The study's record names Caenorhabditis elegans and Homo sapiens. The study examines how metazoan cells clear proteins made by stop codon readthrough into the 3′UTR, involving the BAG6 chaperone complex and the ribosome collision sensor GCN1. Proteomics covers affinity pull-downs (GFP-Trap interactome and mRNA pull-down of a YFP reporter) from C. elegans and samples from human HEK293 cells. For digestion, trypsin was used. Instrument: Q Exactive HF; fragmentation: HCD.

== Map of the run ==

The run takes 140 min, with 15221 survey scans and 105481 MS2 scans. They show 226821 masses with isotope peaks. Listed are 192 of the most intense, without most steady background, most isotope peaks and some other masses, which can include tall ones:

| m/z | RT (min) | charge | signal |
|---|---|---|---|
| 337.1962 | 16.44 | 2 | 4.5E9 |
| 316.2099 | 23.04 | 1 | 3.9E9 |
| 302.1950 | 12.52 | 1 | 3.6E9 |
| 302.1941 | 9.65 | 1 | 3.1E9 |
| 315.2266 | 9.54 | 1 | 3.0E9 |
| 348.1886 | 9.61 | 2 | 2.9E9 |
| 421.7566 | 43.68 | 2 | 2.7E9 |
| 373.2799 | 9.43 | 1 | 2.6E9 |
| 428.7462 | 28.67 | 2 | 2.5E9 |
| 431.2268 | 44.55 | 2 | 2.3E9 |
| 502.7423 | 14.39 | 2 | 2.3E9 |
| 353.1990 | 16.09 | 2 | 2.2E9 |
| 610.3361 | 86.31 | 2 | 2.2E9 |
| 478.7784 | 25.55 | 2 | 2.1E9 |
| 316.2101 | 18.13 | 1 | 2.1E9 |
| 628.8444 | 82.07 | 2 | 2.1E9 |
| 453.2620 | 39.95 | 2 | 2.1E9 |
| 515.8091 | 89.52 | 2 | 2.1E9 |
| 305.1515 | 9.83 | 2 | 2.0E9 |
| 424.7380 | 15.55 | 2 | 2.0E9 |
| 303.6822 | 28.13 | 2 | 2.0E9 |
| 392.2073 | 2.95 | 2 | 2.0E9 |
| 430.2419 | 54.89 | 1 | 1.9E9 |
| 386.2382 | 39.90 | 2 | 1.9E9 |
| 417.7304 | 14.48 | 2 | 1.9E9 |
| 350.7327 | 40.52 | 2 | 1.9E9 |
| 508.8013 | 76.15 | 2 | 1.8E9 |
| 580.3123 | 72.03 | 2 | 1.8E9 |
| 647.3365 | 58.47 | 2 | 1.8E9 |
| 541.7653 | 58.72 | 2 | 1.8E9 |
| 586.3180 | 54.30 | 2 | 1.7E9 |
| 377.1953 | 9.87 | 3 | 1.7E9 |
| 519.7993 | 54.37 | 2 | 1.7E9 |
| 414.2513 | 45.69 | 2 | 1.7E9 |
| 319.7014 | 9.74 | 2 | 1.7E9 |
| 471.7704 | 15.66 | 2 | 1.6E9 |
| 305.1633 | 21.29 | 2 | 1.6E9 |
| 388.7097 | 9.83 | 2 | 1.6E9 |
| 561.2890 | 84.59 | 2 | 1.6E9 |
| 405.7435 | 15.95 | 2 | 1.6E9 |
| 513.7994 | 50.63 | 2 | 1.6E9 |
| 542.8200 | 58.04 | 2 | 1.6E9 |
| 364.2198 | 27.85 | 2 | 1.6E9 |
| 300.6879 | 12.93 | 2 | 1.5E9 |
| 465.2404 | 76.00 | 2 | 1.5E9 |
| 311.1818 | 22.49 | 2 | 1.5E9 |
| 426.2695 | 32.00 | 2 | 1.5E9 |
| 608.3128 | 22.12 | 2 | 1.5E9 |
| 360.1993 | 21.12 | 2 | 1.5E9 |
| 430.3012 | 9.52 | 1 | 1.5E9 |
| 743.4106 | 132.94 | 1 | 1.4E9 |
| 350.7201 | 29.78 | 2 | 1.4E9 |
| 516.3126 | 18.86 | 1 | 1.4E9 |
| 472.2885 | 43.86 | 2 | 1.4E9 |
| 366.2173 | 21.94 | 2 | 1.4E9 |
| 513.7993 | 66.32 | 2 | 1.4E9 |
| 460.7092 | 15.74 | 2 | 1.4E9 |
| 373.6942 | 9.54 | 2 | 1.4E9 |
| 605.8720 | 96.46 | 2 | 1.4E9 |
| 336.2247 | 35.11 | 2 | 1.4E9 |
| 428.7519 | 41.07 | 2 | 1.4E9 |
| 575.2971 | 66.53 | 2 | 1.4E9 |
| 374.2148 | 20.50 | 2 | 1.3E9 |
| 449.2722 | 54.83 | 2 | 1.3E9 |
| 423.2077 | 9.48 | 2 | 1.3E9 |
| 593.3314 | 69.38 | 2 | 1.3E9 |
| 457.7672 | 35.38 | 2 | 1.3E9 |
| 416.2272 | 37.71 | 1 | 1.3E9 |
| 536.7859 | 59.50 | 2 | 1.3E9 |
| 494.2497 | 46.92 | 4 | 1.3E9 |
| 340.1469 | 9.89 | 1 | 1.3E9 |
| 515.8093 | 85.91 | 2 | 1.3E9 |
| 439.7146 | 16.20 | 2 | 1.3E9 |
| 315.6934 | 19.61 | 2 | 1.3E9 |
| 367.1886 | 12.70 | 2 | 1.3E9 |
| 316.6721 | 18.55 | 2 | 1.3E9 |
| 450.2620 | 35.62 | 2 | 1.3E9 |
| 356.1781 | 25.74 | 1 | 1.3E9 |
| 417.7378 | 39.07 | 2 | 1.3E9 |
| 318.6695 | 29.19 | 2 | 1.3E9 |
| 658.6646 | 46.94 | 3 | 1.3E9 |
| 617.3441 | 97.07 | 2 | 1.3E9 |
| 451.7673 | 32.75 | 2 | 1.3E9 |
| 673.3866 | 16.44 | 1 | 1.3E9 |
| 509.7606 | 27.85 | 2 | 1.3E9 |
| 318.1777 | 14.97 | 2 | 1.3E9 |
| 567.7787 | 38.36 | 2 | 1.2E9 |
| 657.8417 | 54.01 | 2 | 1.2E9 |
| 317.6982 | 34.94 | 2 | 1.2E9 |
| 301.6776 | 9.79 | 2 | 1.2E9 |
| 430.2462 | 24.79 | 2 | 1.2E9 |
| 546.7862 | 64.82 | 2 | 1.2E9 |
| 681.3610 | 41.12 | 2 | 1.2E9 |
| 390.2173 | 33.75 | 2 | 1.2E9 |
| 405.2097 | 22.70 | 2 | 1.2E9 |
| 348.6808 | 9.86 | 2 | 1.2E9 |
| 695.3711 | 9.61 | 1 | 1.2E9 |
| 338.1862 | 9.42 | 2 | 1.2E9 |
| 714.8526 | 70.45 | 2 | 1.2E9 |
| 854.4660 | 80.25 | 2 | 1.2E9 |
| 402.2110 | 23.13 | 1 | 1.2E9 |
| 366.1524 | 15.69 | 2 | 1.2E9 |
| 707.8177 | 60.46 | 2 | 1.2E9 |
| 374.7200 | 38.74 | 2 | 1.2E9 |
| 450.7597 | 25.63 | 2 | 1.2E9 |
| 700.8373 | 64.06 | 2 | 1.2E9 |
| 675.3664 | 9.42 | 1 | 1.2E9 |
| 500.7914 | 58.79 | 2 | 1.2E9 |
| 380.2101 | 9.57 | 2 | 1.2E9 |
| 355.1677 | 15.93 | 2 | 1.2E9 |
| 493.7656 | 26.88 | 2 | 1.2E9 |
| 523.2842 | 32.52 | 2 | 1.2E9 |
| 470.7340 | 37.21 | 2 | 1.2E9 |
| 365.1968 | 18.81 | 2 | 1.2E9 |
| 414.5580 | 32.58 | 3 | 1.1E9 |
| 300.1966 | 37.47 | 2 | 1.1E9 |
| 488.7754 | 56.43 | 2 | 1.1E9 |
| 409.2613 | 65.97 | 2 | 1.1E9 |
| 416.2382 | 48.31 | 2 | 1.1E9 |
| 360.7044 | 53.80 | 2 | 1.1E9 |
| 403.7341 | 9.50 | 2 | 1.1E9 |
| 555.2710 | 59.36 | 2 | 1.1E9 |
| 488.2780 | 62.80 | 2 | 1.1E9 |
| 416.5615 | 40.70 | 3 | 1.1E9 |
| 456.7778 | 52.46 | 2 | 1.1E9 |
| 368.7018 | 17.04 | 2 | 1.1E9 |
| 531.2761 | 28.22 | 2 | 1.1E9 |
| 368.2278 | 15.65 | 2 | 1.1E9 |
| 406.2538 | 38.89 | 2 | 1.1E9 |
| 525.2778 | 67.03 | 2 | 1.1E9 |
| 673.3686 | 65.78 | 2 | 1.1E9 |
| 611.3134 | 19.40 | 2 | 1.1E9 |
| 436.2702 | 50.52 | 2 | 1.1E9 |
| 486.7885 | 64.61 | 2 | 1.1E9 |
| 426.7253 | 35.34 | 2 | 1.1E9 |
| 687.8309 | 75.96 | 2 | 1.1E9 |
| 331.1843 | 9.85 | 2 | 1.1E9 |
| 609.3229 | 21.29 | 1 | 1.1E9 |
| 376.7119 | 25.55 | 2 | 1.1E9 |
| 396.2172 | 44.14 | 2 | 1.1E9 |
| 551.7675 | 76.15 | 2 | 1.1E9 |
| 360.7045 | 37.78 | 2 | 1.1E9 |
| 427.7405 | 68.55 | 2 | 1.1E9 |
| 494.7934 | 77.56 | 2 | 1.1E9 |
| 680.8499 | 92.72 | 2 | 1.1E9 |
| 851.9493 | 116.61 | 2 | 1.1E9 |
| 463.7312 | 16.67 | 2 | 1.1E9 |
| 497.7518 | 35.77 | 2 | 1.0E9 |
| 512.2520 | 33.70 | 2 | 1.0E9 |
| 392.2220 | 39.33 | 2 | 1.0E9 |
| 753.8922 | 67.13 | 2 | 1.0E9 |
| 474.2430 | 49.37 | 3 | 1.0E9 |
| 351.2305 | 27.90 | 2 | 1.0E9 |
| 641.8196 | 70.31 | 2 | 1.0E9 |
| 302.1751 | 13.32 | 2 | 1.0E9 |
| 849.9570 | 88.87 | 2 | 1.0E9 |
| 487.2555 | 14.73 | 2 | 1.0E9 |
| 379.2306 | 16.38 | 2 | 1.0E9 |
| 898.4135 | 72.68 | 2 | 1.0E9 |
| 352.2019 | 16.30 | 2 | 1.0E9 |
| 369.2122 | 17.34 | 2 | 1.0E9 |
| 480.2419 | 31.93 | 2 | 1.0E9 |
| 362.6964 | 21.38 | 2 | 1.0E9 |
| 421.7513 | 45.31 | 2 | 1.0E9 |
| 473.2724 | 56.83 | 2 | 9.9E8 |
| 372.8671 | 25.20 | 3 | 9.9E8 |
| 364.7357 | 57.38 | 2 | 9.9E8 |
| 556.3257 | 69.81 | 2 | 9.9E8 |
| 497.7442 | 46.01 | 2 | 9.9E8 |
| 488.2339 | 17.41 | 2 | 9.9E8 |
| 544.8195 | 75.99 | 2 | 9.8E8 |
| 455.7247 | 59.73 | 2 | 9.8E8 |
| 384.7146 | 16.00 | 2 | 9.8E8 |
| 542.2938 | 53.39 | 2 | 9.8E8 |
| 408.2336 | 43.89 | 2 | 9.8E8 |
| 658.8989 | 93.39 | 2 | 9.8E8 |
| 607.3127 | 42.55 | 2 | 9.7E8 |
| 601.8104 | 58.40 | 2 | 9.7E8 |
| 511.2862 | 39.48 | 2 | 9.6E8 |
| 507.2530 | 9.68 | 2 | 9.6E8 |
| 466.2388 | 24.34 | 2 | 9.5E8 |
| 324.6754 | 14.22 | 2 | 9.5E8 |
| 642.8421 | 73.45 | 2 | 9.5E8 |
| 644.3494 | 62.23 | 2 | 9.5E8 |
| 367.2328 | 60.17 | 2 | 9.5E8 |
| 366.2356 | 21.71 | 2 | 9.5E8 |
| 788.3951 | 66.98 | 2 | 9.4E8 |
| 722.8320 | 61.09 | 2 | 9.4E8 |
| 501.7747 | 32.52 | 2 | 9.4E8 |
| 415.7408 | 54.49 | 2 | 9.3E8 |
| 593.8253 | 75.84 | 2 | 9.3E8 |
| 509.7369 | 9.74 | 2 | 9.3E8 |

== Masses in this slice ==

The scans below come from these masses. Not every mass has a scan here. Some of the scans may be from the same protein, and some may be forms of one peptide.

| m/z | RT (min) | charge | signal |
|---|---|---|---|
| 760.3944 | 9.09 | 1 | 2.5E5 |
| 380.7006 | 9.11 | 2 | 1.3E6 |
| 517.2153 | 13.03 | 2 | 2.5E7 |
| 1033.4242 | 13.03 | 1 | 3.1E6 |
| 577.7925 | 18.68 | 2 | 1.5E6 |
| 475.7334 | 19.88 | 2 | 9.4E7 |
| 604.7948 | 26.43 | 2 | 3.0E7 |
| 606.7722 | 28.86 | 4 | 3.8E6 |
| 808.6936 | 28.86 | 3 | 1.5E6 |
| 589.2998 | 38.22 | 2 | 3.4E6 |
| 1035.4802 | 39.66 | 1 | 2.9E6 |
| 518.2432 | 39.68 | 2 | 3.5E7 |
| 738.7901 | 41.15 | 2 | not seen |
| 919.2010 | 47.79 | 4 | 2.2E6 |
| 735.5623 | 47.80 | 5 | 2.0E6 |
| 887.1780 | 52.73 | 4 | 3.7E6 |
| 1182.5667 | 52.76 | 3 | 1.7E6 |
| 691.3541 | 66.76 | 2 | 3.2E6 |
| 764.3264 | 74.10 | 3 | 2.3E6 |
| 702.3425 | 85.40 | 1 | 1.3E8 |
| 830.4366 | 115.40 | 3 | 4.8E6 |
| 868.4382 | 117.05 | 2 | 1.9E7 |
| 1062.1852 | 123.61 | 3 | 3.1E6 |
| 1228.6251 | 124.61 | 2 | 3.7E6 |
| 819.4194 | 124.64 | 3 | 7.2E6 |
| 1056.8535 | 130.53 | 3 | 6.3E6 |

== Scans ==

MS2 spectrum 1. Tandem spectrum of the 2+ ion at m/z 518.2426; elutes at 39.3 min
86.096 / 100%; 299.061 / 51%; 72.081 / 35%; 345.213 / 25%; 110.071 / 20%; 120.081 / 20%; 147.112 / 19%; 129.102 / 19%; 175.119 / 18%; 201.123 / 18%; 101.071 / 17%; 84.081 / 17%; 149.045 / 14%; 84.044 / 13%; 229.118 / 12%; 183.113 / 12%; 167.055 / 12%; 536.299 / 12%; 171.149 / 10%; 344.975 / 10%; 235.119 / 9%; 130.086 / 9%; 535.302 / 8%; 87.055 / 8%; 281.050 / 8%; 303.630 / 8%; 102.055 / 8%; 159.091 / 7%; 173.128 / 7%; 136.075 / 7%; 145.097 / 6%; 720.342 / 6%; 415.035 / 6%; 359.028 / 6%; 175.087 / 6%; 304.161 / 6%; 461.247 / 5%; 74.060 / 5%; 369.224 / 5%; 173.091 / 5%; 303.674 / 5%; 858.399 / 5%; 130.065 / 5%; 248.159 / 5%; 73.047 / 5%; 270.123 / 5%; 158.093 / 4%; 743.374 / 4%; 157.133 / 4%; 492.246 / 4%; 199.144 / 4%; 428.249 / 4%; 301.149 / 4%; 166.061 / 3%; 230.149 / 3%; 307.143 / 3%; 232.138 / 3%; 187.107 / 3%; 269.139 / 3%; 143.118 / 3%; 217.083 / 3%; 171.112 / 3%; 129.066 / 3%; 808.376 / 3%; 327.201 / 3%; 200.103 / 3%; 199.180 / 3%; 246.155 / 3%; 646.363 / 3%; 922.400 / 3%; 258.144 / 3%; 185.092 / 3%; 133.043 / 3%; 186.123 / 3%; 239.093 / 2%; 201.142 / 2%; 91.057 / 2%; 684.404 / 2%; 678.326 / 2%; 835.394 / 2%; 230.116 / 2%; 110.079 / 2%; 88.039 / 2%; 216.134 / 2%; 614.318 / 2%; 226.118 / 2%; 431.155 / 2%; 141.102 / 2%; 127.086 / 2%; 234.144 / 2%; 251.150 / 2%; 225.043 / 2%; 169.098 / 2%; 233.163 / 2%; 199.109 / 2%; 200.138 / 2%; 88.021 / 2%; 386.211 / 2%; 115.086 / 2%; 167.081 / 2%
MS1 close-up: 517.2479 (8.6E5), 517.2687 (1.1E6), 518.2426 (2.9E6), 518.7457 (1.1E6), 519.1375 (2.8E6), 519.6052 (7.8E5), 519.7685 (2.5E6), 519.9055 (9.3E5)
Ions assigned: {"147.112": "y1 +K", "248.159": "y2 +T", "345.213": "y3 +P", "492.246": "y4 +M(ox)", "678.326": "y5 +W", "922.400": "y7 +DE", "229.118": "b2 +LD", "129.102": "y1-H2O", "130.086": "y1-NH3", "230.149": "y2-H2O", "327.201": "y3-H2O", "428.249": "y4-CH4SO", "743.374": "y6-CH4SO", "858.399": "y7-CH4SO", "201.123": "a2", "431.155": "internal DEW", "74.060": "T immonium", "84.044": "E-H2O immonium", "84.081": "K-NH3 immonium", "86.096": "L/I immonium", "88.039": "D immonium", "102.055": "E immonium", "159.091": "W immonium"}
Match: LDEWM(ox)PTK
Confidence: almost certain, 99%
From: Large ribosomal subunit protein mL39 (MRPL39, Q9NYK5, Homo sapiens)

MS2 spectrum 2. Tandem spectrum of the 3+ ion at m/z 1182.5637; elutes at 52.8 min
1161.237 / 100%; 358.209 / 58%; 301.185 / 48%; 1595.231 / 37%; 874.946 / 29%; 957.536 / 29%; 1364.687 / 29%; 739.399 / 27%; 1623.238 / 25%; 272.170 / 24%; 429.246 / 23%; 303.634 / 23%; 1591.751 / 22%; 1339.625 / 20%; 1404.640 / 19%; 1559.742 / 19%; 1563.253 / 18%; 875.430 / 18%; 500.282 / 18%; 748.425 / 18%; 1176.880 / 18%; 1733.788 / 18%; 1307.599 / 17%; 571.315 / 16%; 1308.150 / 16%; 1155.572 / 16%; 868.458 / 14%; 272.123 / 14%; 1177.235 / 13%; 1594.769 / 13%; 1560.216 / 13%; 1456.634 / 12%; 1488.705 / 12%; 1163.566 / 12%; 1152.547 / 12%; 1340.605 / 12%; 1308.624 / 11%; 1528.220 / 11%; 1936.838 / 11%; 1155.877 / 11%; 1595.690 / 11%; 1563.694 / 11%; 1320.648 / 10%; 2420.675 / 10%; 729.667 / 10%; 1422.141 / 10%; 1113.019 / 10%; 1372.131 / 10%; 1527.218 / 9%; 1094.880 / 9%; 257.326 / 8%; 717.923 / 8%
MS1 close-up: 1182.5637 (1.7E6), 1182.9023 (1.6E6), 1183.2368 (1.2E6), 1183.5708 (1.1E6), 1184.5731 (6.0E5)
Ions assigned: {"301.185": "y3 +PGK", "358.209": "y4 +G", "429.246": "y5 +A", "500.282": "y6 +A", "571.315": "y7 +A", "739.399": "y9 +PA", "868.458": "y10 +E", "874.946": "y18++", "272.123": "b3 +AEA", "1113.019": "b23++", "1339.625": "b27++", "1594.769": "b33++", "1623.238": "b34++ +G", "1152.547": "b24-H2O++", "1161.237": "precursor-CH4SO+++", "1176.880": "precursor-NH3+++"}
Match: AEAAAAAM(ox)ATPARPGEAEDAAERPLQDEPAAAAGPGK
Confidence: highly likely, 90%
From: Zinc finger CCHC domain-containing protein 3 (ZCCHC3, Q9NUD5, Homo sapiens)

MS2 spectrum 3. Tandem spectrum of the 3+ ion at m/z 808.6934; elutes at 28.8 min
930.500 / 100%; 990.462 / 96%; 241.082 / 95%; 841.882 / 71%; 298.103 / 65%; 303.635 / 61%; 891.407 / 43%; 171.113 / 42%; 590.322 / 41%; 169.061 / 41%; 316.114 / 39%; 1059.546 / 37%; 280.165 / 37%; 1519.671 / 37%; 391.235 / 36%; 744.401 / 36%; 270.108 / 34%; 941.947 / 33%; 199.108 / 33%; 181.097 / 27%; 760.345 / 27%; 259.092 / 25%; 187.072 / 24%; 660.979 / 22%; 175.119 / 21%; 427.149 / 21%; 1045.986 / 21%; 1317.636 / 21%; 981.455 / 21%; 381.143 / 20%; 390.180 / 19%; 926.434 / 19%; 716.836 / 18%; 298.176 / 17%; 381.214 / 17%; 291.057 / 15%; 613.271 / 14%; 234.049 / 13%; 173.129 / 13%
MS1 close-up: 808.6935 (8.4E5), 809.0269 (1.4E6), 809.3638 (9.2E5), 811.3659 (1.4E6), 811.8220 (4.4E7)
Ions assigned: {"590.322": "y5", "930.500": "y8 +PKD", "1059.546": "y9 +E", "1317.636": "y11 +EE", "716.836": "y12++ +D", "1519.671": "y13 +S", "760.345": "y13++", "841.882": "y14++ +Y", "891.407": "y15++ +V", "941.947": "y16++ +T", "990.462": "y17++ +P", "187.072": "b2 +EG", "316.114": "b3 +E", "981.455": "y17-H2O++", "1045.986": "y18-H2O++", "169.061": "b2-H2O", "298.103": "b3-H2O", "427.149": "b4-H2O", "171.113": "internal PT-CO", "181.097": "internal PT-H2O", "199.108": "internal PT", "241.082": "internal EE-H2O", "259.092": "internal EE", "280.165": "internal PTV-H2O", "298.176": "internal PTV"}
Match: EGEEPTVYSDEEEPKDESARK
Confidence: almost certain, 99%
From: Membrane-associated progesterone receptor component 1 (PGRMC1, O00264, Homo sapiens)

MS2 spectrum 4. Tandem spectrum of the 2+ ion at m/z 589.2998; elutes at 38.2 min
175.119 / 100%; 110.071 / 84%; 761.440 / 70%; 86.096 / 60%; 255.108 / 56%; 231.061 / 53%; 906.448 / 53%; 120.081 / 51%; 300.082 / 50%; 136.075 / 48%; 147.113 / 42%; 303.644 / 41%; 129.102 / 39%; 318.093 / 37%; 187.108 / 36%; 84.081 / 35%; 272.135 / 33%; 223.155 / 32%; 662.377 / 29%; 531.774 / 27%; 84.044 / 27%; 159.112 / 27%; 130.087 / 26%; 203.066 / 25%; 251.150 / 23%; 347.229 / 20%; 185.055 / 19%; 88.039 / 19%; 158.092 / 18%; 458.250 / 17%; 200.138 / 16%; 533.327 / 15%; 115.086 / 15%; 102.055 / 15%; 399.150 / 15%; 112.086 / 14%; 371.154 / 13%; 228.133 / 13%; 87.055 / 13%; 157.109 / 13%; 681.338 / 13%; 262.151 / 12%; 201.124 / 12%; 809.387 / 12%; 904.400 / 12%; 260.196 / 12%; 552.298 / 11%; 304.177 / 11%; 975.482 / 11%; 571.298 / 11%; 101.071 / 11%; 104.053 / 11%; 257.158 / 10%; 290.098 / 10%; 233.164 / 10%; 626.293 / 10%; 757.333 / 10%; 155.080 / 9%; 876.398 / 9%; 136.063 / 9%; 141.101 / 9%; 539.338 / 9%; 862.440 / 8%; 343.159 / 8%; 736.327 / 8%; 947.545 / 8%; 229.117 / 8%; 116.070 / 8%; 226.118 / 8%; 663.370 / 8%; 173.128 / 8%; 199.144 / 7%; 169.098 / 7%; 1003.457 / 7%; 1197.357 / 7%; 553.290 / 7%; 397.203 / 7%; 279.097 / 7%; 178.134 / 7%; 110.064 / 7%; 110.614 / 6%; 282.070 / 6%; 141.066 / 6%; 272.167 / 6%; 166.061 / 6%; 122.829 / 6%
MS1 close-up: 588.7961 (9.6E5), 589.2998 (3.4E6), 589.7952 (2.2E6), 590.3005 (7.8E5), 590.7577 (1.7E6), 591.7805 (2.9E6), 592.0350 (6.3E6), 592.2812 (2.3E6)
Ions assigned: {"147.113": "y1 +K", "260.196": "y2 +L", "347.229": "y3 +S", "533.327": "y4 +K(cm)", "662.377": "y5 +E", "761.440": "y6 +V", "947.545": "y8 +SV", "231.061": "b2 +DD", "318.093": "b3 +S", "129.102": "y1-H2O", "130.087": "y1-NH3", "300.082": "b3-H2O", "399.150": "b4-H2O", "88.039": "a1", "203.066": "a2", "290.098": "a3", "84.044": "E-H2O immonium", "84.081": "K-NH3 immonium", "86.096": "L/I immonium", "102.055": "E immonium"}
Match: DDSVVEK(cm)SLK
Confidence: more likely than not, 75%
Other contenders: none of these (less likely, 25%)
From: Mitochondrial proton/calcium exchanger protein (LETM1, O95202, Homo sapiens), if the peptide is right

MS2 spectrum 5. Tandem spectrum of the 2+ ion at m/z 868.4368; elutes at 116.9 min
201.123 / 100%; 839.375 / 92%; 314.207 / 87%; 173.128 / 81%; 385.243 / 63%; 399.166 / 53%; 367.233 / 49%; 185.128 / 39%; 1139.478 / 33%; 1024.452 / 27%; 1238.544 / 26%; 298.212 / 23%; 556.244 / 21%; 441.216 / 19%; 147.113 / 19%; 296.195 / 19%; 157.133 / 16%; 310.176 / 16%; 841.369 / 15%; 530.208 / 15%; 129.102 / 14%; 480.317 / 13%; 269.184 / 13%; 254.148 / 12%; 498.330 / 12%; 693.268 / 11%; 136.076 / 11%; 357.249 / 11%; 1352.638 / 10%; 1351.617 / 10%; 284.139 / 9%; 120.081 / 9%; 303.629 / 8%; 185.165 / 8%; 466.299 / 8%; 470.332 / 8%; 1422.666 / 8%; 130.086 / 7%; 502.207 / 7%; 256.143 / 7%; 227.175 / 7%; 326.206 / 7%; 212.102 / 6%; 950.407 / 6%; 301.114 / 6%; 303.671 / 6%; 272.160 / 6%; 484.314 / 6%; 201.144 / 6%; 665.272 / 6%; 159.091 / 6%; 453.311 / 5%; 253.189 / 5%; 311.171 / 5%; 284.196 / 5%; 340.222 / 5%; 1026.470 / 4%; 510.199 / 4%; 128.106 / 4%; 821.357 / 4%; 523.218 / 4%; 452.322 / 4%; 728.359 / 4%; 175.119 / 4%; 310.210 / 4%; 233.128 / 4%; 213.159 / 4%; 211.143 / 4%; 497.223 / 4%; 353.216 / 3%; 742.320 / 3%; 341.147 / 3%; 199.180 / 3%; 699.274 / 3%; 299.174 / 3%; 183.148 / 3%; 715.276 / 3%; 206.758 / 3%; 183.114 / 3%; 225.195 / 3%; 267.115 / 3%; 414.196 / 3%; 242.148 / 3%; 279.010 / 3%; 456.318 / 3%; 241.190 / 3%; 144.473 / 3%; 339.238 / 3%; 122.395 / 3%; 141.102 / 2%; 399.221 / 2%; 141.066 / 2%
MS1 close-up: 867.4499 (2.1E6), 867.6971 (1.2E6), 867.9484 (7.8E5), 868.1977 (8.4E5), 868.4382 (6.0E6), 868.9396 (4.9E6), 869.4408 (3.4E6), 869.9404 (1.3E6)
Ions assigned: {"147.113": "y1 +K", "310.176": "y2 +Y", "441.216": "y3 +M", "556.244": "y4 +D", "742.320": "y5 +W", "839.375": "y6 +P", "1024.452": "y8 +GQ", "1139.478": "y9 +D", "1238.544": "y10 +V", "1422.666": "y12 +AL", "201.123": "b2 +SI", "314.207": "b3 +L", "385.243": "b4 +A", "498.330": "b5 +L", "129.102": "y1-H2O", "130.086": "y1-NH3", "821.357": "y6-H2O", "950.407": "y7-NH3", "183.114": "b2-H2O", "296.195": "b3-H2O", "367.233": "b4-H2O", "480.317": "b5-H2O", "173.128": "a2", "357.249": "a4", "470.332": "a5", "157.133": "internal LA-CO", "185.128": "internal LA", "185.165": "internal LV-CO", "199.180": "internal IL-CO", "213.159": "internal LV", "227.175": "internal IL", "256.143": "internal PW-CO", "284.139": "internal PW", "284.196": "internal ALV", "298.212": "internal ILA", "301.114": "internal DGQ", "399.166": "internal PWD", "399.221": "internal ALVD", "530.208": "internal PWDM", "693.268": "internal PWDMY", "136.076": "Y immonium", "159.091": "W immonium"}
Match: SILALVDGQPWDMYK
Confidence: almost certain, 99%
From: Large ribosomal subunit protein mL39 (MRPL39, Q9NYK5, Homo sapiens)

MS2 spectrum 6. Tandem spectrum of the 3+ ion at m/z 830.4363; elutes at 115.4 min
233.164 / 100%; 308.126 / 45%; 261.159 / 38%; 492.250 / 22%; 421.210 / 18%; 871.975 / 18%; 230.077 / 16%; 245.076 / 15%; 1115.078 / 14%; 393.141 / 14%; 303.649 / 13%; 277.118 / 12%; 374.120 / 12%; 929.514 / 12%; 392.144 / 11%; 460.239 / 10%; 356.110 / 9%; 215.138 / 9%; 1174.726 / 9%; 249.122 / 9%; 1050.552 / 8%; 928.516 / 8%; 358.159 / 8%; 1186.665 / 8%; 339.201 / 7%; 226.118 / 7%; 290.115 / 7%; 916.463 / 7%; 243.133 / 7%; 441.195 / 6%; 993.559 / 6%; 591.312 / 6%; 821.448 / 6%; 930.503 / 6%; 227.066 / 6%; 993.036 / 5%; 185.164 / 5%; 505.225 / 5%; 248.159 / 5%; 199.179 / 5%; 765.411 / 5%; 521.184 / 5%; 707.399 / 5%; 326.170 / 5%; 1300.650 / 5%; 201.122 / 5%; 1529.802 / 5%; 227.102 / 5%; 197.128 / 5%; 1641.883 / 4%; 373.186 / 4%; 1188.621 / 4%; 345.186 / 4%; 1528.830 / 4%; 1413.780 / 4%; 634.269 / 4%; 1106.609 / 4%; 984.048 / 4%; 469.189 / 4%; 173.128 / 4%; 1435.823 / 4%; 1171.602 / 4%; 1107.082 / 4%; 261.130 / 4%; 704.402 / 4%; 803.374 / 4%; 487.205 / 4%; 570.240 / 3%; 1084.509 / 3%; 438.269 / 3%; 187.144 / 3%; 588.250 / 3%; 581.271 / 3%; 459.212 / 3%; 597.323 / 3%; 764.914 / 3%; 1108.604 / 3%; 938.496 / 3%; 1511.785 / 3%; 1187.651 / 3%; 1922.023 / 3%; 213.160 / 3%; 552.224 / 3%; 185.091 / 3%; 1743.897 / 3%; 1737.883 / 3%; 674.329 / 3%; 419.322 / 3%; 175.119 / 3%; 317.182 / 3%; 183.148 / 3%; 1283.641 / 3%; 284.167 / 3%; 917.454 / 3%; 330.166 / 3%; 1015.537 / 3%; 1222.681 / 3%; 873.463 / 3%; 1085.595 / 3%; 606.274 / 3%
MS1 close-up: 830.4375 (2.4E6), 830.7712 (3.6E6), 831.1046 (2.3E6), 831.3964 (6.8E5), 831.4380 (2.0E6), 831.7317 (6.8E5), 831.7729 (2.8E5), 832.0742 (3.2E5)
Ions assigned: no ion series assigned
Match: unknown

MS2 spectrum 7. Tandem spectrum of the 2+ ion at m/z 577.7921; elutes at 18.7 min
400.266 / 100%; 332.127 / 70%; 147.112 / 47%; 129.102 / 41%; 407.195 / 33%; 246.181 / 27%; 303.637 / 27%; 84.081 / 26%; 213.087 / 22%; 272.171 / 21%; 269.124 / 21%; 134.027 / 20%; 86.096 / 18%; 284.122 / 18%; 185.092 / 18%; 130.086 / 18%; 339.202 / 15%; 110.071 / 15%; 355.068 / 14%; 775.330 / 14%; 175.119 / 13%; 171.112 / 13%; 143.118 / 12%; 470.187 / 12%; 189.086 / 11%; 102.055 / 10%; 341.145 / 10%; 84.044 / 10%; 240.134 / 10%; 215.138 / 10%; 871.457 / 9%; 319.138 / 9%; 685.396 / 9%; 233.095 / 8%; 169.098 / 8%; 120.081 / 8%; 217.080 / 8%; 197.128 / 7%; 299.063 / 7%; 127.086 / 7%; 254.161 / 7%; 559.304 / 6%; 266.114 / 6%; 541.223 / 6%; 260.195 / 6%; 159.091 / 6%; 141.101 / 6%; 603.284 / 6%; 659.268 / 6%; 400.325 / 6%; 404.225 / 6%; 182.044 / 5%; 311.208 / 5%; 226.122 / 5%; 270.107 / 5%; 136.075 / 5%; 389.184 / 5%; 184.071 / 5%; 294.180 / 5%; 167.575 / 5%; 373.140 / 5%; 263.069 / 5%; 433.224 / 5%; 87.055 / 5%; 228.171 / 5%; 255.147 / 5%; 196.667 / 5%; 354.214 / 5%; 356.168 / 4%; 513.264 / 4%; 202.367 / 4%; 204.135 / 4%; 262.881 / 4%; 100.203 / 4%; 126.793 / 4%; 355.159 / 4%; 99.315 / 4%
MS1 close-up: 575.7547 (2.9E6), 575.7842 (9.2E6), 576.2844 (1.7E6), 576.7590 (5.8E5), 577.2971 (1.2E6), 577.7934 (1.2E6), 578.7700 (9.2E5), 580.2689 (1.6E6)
Ions assigned: {"147.112": "y1 +K", "400.266": "y3 +PR", "685.396": "y6 +AVD", "871.457": "y8 +GE", "213.087": "b2 +DP", "284.122": "b3 +A", "341.145": "b4 +G", "470.187": "b5 +E", "541.223": "b6 +A", "129.102": "y1-H2O", "130.086": "y1-NH3", "266.114": "b3-H2O", "185.092": "a2", "355.159": "internal PAGE", "84.044": "E-H2O immonium", "84.081": "K-NH3 immonium", "102.055": "E immonium"}
Match: DPAGEAVDPRK
Confidence: almost certain, 99%
From: Zinc finger CCHC domain-containing protein 3 (ZCCHC3, Q9NUD5, Homo sapiens)

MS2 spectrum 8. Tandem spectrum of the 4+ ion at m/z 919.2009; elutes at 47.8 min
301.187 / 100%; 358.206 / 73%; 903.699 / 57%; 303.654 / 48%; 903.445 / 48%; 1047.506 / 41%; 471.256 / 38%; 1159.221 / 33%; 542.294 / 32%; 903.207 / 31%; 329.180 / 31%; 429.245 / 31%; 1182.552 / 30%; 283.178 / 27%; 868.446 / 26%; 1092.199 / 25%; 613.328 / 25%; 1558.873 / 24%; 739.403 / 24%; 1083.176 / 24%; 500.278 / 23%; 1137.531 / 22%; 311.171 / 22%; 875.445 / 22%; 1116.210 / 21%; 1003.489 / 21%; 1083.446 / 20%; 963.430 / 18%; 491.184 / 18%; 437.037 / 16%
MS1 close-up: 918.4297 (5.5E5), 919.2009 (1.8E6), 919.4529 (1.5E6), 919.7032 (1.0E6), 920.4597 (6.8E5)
Compared with scan 2, the neutral mass is about 128.11 Da heavier. Recurring here: that scan's y3, y4, y5, y6, y9 and y10.
Ions assigned: {"301.187": "y3 +PGK", "358.206": "y4 +G", "429.245": "y5 +A", "500.278": "y6 +A", "739.403": "y9 +PAA", "868.446": "y10 +E", "1092.199": "y34+++", "1182.552": "y37+++ +AEA", "329.180": "b3 +KAE", "471.256": "b5 +AA", "542.294": "b6 +A", "613.328": "b7 +A", "1003.489": "b11", "311.171": "b3-H2O"}
Match: KAEAAAAAM(ox)ATPARPGEAEDAAERPLQDEPAAAAGPGK
Confidence: highly likely, 90%
From: Zinc finger CCHC domain-containing protein 3 (ZCCHC3, Q9NUD5, Homo sapiens)

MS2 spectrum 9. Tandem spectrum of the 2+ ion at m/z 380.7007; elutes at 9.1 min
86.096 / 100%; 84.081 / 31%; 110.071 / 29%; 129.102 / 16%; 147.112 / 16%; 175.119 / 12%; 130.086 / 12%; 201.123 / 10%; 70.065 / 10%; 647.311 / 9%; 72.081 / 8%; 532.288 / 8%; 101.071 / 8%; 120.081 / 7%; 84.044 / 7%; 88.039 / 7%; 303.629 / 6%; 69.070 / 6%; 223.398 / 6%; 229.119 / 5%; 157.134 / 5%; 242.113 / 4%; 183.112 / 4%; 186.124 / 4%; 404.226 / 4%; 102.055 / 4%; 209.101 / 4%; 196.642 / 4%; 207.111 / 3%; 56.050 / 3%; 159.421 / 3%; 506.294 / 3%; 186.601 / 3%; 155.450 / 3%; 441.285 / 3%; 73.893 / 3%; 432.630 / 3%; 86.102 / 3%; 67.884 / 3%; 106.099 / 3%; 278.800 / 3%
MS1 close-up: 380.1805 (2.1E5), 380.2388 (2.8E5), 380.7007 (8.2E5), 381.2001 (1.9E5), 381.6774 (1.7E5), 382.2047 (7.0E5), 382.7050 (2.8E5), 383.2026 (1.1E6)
Ions assigned: {"175.119": "y1 +R", "404.226": "y3 +TQ", "532.288": "y5 +AG", "647.311": "y6 +D", "229.119": "b2 +LD", "201.123": "a2", "84.044": "Q-NH3 immonium", "86.096": "L/I immonium", "88.039": "D immonium", "101.071": "Q immonium"}
Match: LDAGTQR
Confidence: highly likely, 90%
From: Proto-oncogene tyrosine-protein kinase ROS (ROS1, P08922, Homo sapiens)

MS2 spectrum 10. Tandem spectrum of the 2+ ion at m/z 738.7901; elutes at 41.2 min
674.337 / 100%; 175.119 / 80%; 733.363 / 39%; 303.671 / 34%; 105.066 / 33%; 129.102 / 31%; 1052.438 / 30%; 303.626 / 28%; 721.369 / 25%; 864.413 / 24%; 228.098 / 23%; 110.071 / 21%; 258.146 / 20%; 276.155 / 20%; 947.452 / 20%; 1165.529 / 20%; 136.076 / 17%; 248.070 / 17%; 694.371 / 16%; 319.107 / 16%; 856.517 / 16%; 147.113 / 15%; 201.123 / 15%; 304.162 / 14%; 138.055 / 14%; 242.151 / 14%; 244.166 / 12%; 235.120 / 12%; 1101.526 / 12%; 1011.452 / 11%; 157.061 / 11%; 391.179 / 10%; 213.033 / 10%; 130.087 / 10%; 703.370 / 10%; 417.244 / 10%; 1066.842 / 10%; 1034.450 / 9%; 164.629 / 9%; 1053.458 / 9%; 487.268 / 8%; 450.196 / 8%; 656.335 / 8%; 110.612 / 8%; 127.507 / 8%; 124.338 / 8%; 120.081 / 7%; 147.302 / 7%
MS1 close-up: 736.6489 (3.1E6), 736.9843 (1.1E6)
Ions assigned: {"175.119": "y1 +R", "304.162": "y2 +E", "417.244": "y3 +I", "733.363": "y6 +GC(cam)V", "864.413": "y7 +M", "1011.452": "y8 +M(ox)", "248.070": "b2 +SC(cam)", "319.107": "b3 +A"}
Match: SC(cam)AM(ox)M(ox)MGC(cam)VIER
Confidence: highly likely, 95%
From: Large ribosomal subunit protein mL39 (MRPL39, Q9NYK5, Homo sapiens)

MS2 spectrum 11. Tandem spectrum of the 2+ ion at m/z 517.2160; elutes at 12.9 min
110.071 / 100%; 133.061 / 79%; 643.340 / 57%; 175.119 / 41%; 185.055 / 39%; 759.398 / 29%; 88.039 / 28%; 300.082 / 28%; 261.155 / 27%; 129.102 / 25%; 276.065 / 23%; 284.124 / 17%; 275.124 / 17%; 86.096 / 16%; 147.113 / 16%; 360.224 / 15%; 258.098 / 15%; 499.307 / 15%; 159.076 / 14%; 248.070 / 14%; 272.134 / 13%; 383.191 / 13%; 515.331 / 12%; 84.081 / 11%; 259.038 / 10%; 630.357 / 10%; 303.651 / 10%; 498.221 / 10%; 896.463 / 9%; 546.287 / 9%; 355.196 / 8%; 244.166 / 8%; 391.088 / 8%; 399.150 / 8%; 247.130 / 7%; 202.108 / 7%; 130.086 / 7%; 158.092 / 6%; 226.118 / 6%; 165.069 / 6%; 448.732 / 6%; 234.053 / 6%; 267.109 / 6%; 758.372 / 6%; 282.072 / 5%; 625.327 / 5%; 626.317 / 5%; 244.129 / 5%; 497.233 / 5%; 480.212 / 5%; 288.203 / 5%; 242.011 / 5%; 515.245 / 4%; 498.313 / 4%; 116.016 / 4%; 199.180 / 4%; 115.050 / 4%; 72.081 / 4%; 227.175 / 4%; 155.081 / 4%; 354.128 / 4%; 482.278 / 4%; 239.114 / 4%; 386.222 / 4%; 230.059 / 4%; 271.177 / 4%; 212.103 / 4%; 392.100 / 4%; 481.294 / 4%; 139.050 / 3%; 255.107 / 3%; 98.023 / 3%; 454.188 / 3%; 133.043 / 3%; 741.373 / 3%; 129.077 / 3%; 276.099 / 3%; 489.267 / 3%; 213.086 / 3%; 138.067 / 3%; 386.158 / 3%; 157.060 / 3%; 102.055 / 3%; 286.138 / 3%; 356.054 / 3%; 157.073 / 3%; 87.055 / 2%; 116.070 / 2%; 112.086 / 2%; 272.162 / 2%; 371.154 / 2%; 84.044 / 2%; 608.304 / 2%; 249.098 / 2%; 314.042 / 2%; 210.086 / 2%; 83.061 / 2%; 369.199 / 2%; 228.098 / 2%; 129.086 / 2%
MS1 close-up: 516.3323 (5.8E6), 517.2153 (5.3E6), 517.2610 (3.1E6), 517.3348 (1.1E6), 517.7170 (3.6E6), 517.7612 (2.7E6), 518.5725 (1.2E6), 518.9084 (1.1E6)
Ions assigned: {"147.113": "y1 +K", "261.155": "y2 +N", "360.224": "y3 +V", "489.267": "y4 +E", "546.287": "y5 +G", "643.340": "y6 +P", "758.372": "y7 +D", "276.065": "b2 +DC(cam)", "391.088": "b3 +D", "129.102": "y1-H2O", "130.086": "y1-NH3", "244.129": "y2-NH3", "625.327": "y6-H2O", "626.317": "y6-NH3", "88.039": "a1", "248.070": "a2", "284.124": "internal PGE", "286.138": "internal GEV", "383.191": "internal PGEV", "399.150": "internal DPGE", "497.233": "internal PGEVN", "72.081": "V immonium", "84.044": "E-H2O immonium", "84.081": "K-NH3 immonium", "87.055": "N immonium", "102.055": "E immonium", "133.043": "C(cam) immonium"}
Match: DC(cam)DPGEVNK
Confidence: almost certain, 99%
From: Large ribosomal subunit protein mL39 (MRPL39, Q9NYK5, Homo sapiens)
Further peaks fit a co-eluting peptide: HHEDNLLR, charge 2, m/z 517.26; its peaks: y1 175.119, b2 275.124, y2 288.203, y4 515.331, y5 630.357, y6 759.398, y7 896.463

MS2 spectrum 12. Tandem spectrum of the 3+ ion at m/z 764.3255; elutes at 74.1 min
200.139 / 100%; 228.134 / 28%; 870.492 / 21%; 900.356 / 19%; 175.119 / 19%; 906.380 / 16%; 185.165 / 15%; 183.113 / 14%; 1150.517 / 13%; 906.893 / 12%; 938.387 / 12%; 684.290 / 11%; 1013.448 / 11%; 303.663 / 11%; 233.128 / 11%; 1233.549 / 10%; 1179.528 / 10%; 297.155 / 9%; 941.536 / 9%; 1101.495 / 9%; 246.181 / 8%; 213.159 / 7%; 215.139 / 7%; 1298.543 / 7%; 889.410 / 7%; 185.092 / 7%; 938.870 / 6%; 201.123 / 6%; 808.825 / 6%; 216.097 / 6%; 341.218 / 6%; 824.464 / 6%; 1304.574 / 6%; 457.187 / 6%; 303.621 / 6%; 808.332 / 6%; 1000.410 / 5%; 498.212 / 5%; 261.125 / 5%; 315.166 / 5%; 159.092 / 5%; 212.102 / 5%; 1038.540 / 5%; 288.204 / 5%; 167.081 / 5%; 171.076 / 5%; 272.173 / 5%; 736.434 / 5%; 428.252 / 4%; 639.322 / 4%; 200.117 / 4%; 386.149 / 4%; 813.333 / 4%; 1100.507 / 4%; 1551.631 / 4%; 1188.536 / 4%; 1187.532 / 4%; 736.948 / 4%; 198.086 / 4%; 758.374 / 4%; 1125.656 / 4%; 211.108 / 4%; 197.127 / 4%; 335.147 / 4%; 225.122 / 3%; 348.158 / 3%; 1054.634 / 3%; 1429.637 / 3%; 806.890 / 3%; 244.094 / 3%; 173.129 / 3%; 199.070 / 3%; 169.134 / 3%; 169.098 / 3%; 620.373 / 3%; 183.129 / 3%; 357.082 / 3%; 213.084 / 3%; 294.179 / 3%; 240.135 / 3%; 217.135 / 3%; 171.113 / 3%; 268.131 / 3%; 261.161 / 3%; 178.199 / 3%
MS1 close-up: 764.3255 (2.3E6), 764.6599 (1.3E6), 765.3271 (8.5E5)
Ions assigned: {"175.119": "y1 +R", "335.147": "y2 +C(cam)", "498.212": "y3 +Y", "684.290": "y4 +W", "813.333": "y5 +E", "900.356": "y6 +S", "1013.448": "y7 +L", "1150.517": "y8 +H", "808.332": "y12++", "938.387": "y14++ +PY", "228.134": "b2 +NI", "315.166": "b3 +S", "1233.549": "y9-CH4SO", "1304.574": "y10-CH4SO", "906.380": "y14-CH4SO++", "211.108": "b2-NH3", "297.155": "b3-H2O", "200.139": "a2", "173.129": "internal IS-CO", "183.113": "internal IS-H2O", "201.123": "internal IS", "233.128": "internal PY-CO", "261.125": "internal PY", "348.158": "internal PYS", "159.092": "W immonium"}
Match: NISTPYSC(cam)AM(ox)HLSEWYC(cam)R
Confidence: almost certain, 99%
From: Large ribosomal subunit protein mL39 (MRPL39, Q9NYK5, Homo sapiens)

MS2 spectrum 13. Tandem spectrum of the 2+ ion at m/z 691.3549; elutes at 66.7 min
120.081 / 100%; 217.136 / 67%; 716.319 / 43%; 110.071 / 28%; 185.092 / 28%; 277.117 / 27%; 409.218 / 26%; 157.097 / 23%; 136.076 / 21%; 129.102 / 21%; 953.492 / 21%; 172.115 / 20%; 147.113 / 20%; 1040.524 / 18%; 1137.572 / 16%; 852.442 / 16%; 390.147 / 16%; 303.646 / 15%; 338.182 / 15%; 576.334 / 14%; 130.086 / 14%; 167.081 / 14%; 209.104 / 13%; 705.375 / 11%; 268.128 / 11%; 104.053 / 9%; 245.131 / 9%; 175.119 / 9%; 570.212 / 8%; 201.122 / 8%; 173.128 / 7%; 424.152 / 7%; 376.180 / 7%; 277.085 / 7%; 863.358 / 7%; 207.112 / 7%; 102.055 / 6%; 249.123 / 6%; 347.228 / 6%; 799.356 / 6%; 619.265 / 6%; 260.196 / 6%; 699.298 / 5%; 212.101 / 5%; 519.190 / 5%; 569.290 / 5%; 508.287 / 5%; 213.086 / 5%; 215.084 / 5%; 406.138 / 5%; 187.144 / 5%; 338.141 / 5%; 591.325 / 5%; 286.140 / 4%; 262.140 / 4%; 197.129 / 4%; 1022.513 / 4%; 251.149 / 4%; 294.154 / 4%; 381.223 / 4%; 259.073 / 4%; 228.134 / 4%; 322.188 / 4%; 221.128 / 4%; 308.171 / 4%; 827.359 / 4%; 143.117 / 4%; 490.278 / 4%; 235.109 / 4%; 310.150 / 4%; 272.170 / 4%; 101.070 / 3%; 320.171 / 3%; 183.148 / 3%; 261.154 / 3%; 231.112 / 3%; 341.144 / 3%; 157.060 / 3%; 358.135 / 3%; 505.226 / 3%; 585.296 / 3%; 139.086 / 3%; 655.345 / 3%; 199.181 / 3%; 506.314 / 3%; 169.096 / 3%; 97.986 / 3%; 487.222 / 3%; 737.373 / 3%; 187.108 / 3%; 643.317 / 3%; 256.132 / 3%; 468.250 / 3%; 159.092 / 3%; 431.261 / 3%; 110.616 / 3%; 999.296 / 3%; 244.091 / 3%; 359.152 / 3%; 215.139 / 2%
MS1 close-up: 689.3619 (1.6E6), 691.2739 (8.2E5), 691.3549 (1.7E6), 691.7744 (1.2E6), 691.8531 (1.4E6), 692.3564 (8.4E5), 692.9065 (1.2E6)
Ions assigned: {"147.113": "y1 +K", "260.196": "y2 +L", "347.228": "y3 +S", "576.334": "y5 +TQ", "705.375": "y6 +E", "852.442": "y7 +F", "953.492": "y8 +T", "1040.524": "y9 +S", "1137.572": "y10 +P", "569.290": "y10++", "245.131": "b2 +ML", "129.102": "y1-H2O", "130.086": "y1-NH3", "1022.513": "y9-H2O", "217.136": "a2", "268.128": "internal PST-H2O", "286.140": "internal PST", "341.144": "internal ETQ-H2O", "359.152": "internal ETQ", "101.070": "Q immonium", "102.055": "E immonium", "104.053": "M immonium", "120.081": "F immonium"}
Match: MLPSTFETQSLK
Confidence: almost certain, 99%
From: Mitochondrial proton/calcium exchanger protein (LETM1, O95202, Homo sapiens)

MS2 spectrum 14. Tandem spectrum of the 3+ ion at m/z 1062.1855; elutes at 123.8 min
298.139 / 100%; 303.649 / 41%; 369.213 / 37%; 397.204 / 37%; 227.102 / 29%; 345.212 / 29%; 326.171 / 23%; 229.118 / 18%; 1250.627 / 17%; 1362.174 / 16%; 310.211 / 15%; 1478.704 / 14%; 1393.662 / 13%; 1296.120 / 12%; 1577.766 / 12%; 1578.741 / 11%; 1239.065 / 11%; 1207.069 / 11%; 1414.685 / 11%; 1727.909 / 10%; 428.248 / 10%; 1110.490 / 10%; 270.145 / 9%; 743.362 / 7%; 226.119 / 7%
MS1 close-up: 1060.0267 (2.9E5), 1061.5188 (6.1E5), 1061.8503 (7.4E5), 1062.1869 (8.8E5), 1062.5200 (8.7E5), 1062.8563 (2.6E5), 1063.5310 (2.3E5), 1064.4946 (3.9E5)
Ions assigned: {"345.212": "y3 +PTK", "1250.627": "y10", "1478.704": "y12 +LD", "1577.766": "y13 +V", "1239.065": "y21++", "1393.662": "y24++ +PVI", "298.139": "b3 +APE", "397.204": "b4 +V", "428.248": "y4-CH4SO", "743.362": "y6-CH4SO", "1207.069": "y21-CH4SO++", "270.145": "a3", "369.213": "a4", "227.102": "internal PE", "229.118": "internal EV", "310.211": "internal PVI", "326.171": "internal PEV"}
Match: APEVPVISGAFC(cam)YDVVLDSKLDEWM(ox)PTK as its M+2 isotope
Confidence: highly likely, 85%
Other contenders: none of these (less likely, 15%)
From: Large ribosomal subunit protein mL39 (MRPL39, Q9NYK5, Homo sapiens)

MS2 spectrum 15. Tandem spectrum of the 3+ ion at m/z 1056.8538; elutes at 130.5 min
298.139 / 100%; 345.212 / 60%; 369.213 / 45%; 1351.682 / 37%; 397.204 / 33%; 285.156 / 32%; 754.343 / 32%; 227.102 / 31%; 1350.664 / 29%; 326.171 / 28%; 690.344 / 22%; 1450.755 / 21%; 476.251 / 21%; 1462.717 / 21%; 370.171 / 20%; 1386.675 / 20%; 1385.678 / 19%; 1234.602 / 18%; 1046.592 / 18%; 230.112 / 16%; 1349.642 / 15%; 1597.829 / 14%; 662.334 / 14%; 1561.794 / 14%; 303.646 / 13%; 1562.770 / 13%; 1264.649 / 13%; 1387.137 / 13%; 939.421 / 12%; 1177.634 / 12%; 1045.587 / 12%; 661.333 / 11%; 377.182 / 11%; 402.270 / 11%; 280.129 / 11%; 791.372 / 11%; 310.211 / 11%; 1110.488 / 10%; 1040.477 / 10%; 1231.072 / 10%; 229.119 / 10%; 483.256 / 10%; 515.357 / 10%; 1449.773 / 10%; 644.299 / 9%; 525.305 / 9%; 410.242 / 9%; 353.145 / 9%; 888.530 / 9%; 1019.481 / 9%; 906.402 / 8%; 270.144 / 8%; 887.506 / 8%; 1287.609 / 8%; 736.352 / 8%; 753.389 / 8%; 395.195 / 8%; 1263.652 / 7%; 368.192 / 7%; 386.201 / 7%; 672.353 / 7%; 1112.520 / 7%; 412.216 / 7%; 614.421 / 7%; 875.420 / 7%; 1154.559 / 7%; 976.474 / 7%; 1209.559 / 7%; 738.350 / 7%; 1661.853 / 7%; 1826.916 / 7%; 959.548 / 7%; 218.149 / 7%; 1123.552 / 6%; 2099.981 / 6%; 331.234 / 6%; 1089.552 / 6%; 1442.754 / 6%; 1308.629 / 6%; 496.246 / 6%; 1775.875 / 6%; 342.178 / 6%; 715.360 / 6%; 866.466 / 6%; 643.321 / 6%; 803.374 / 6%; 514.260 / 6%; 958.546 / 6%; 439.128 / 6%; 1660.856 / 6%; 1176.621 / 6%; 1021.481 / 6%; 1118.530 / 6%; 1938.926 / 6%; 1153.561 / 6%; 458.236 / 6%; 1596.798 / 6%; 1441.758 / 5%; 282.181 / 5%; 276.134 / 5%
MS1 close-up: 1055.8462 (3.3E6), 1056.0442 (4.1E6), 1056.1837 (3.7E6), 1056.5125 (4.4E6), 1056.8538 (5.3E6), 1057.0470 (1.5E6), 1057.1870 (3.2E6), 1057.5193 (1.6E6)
Ions assigned: {"345.212": "y3 +PTK", "476.251": "y4 +M", "662.334": "y5 +W", "791.372": "y6 +E", "906.402": "y7 +D", "1019.481": "y8 +L", "1234.602": "y10 +SK", "1349.642": "y11 +D", "1462.717": "y12 +L", "1561.794": "y13 +V", "1660.856": "y14 +V", "1775.875": "y15 +D", "1938.926": "y16 +Y", "1231.072": "y21++", "1287.609": "y22++ +I", "1385.678": "y24++ +PV", "298.139": "b3 +APE", "397.204": "b4 +V", "458.236": "y4-H2O", "280.129": "b3-H2O", "270.144": "a3", "369.213": "a4", "276.134": "internal GAF", "310.211": "internal PVI", "326.171": "internal PEV", "439.128": "internal C(cam)YD", "525.305": "internal PVISGA", "1661.853": "y14 M+1"}
Match: APEVPVISGAFC(cam)YDVVLDSKLDEWMPTK as its M+2 isotope
Confidence: almost certain, 99%
From: Large ribosomal subunit protein mL39 (MRPL39, Q9NYK5, Homo sapiens)

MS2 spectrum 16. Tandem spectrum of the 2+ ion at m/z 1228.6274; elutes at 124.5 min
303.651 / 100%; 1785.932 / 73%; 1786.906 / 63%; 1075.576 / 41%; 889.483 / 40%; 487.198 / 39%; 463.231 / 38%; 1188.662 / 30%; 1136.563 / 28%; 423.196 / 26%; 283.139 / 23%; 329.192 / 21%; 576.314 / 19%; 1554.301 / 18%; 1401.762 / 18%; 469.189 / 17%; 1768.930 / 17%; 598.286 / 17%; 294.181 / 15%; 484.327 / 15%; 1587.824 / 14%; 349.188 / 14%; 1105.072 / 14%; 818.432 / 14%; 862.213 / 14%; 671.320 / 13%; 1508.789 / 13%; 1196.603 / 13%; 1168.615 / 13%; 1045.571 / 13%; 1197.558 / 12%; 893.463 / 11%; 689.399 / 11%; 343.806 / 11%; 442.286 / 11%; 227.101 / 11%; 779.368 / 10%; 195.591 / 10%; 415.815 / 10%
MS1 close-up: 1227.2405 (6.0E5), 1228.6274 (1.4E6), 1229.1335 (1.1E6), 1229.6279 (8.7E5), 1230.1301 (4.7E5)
Ions assigned: {"349.188": "y3 +AMK", "463.231": "y4 +N", "576.314": "y5 +I", "689.399": "y6 +L", "818.432": "y7 +E", "889.483": "y8 +A", "1075.576": "y10 +SV", "1188.662": "y11 +I", "1401.762": "y13 +NV", "1587.824": "y15 +GE", "1785.932": "y17 +PT", "893.463": "y17++", "1136.563": "y22++", "671.320": "b7", "283.139": "internal PAN", "487.198": "internal PANGM(ox)"}
Match: LAPANGM(ox)PTGENVISVAELINAMK
Confidence: almost certain, 99%
From: Mitochondrial proton/calcium exchanger protein (LETM1, O95202, Homo sapiens)

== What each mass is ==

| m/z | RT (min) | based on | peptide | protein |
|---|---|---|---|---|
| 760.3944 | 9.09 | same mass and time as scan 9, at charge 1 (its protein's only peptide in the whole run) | LDAGTQR | ROS1 (rests on one peptide) |
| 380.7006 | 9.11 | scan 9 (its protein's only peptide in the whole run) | LDAGTQR | ROS1 (rests on one peptide) |
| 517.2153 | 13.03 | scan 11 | DC(cam)DPGEVNK | MRPL39 |
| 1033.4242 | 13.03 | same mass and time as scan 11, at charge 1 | DC(cam)DPGEVNK | MRPL39 |
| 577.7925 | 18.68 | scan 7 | DPAGEAVDPRK | ZCCHC3 |
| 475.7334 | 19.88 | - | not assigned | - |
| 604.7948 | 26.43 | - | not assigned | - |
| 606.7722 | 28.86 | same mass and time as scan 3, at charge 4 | EGEEPTVYSDEEEPKDESARK | PGRMC1 |
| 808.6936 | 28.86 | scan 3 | EGEEPTVYSDEEEPKDESARK | PGRMC1 |
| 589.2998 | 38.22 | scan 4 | DDSVVEK(cm)SLK (uncertain) | LETM1, if the peptide is right |
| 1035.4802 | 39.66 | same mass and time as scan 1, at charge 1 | LDEWM(ox)PTK | MRPL39 |
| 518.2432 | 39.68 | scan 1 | LDEWM(ox)PTK | MRPL39 |
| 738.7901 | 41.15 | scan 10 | SC(cam)AM(ox)M(ox)MGC(cam)VIER | MRPL39 |
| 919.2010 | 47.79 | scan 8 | KAEAAAAAM(ox)ATPARPGEAEDAAERPLQDEPAAAAGPGK | ZCCHC3 |
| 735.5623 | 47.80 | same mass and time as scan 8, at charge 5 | KAEAAAAAM(ox)ATPARPGEAEDAAERPLQDEPAAAAGPGK | ZCCHC3 |
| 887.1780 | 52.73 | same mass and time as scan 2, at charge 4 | AEAAAAAM(ox)ATPARPGEAEDAAERPLQDEPAAAAGPGK | ZCCHC3 |
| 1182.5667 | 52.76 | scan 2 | AEAAAAAM(ox)ATPARPGEAEDAAERPLQDEPAAAAGPGK | ZCCHC3 |
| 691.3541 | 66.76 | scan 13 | MLPSTFETQSLK | LETM1 |
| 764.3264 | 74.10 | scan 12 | NISTPYSC(cam)AM(ox)HLSEWYC(cam)R | MRPL39 |
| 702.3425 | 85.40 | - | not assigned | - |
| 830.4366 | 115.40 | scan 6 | not assigned | - |
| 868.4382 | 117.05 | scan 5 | SILALVDGQPWDMYK | MRPL39 |
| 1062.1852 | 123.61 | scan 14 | APEVPVISGAFC(cam)YDVVLDSKLDEWM(ox)PTK as its M+2 isotope | MRPL39 |
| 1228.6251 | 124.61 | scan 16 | LAPANGM(ox)PTGENVISVAELINAMK | LETM1 |
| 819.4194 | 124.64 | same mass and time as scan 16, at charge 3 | LAPANGM(ox)PTGENVISVAELINAMK | LETM1 |
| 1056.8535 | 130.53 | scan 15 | APEVPVISGAFC(cam)YDVVLDSKLDEWMPTK as its M+2 isotope | MRPL39 |

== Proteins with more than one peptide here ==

- Scans 1, 5, 10, 11, 12, 14 and 15: 6 peptides of Large ribosomal subunit protein mL39 (MRPL39, Q9NYK5, Homo sapiens). These scans cover residues 84-101, 103-117, 132-140, 145-156 and 169-196 of its 338 residues.
- Scans 2, 7 and 8: 3 peptides of Zinc finger CCHC domain-containing protein 3 (ZCCHC3, Q9NUD5, Homo sapiens). These scans cover residues 103-113 and 125-162 of its 403 residues.
- Scans 13 and 16: 2 peptides of Mitochondrial proton/calcium exchanger protein (LETM1, O95202, Homo sapiens). These scans cover residues 235-246 and 635-658 of its 739 residues. Scan 4 may belong here too.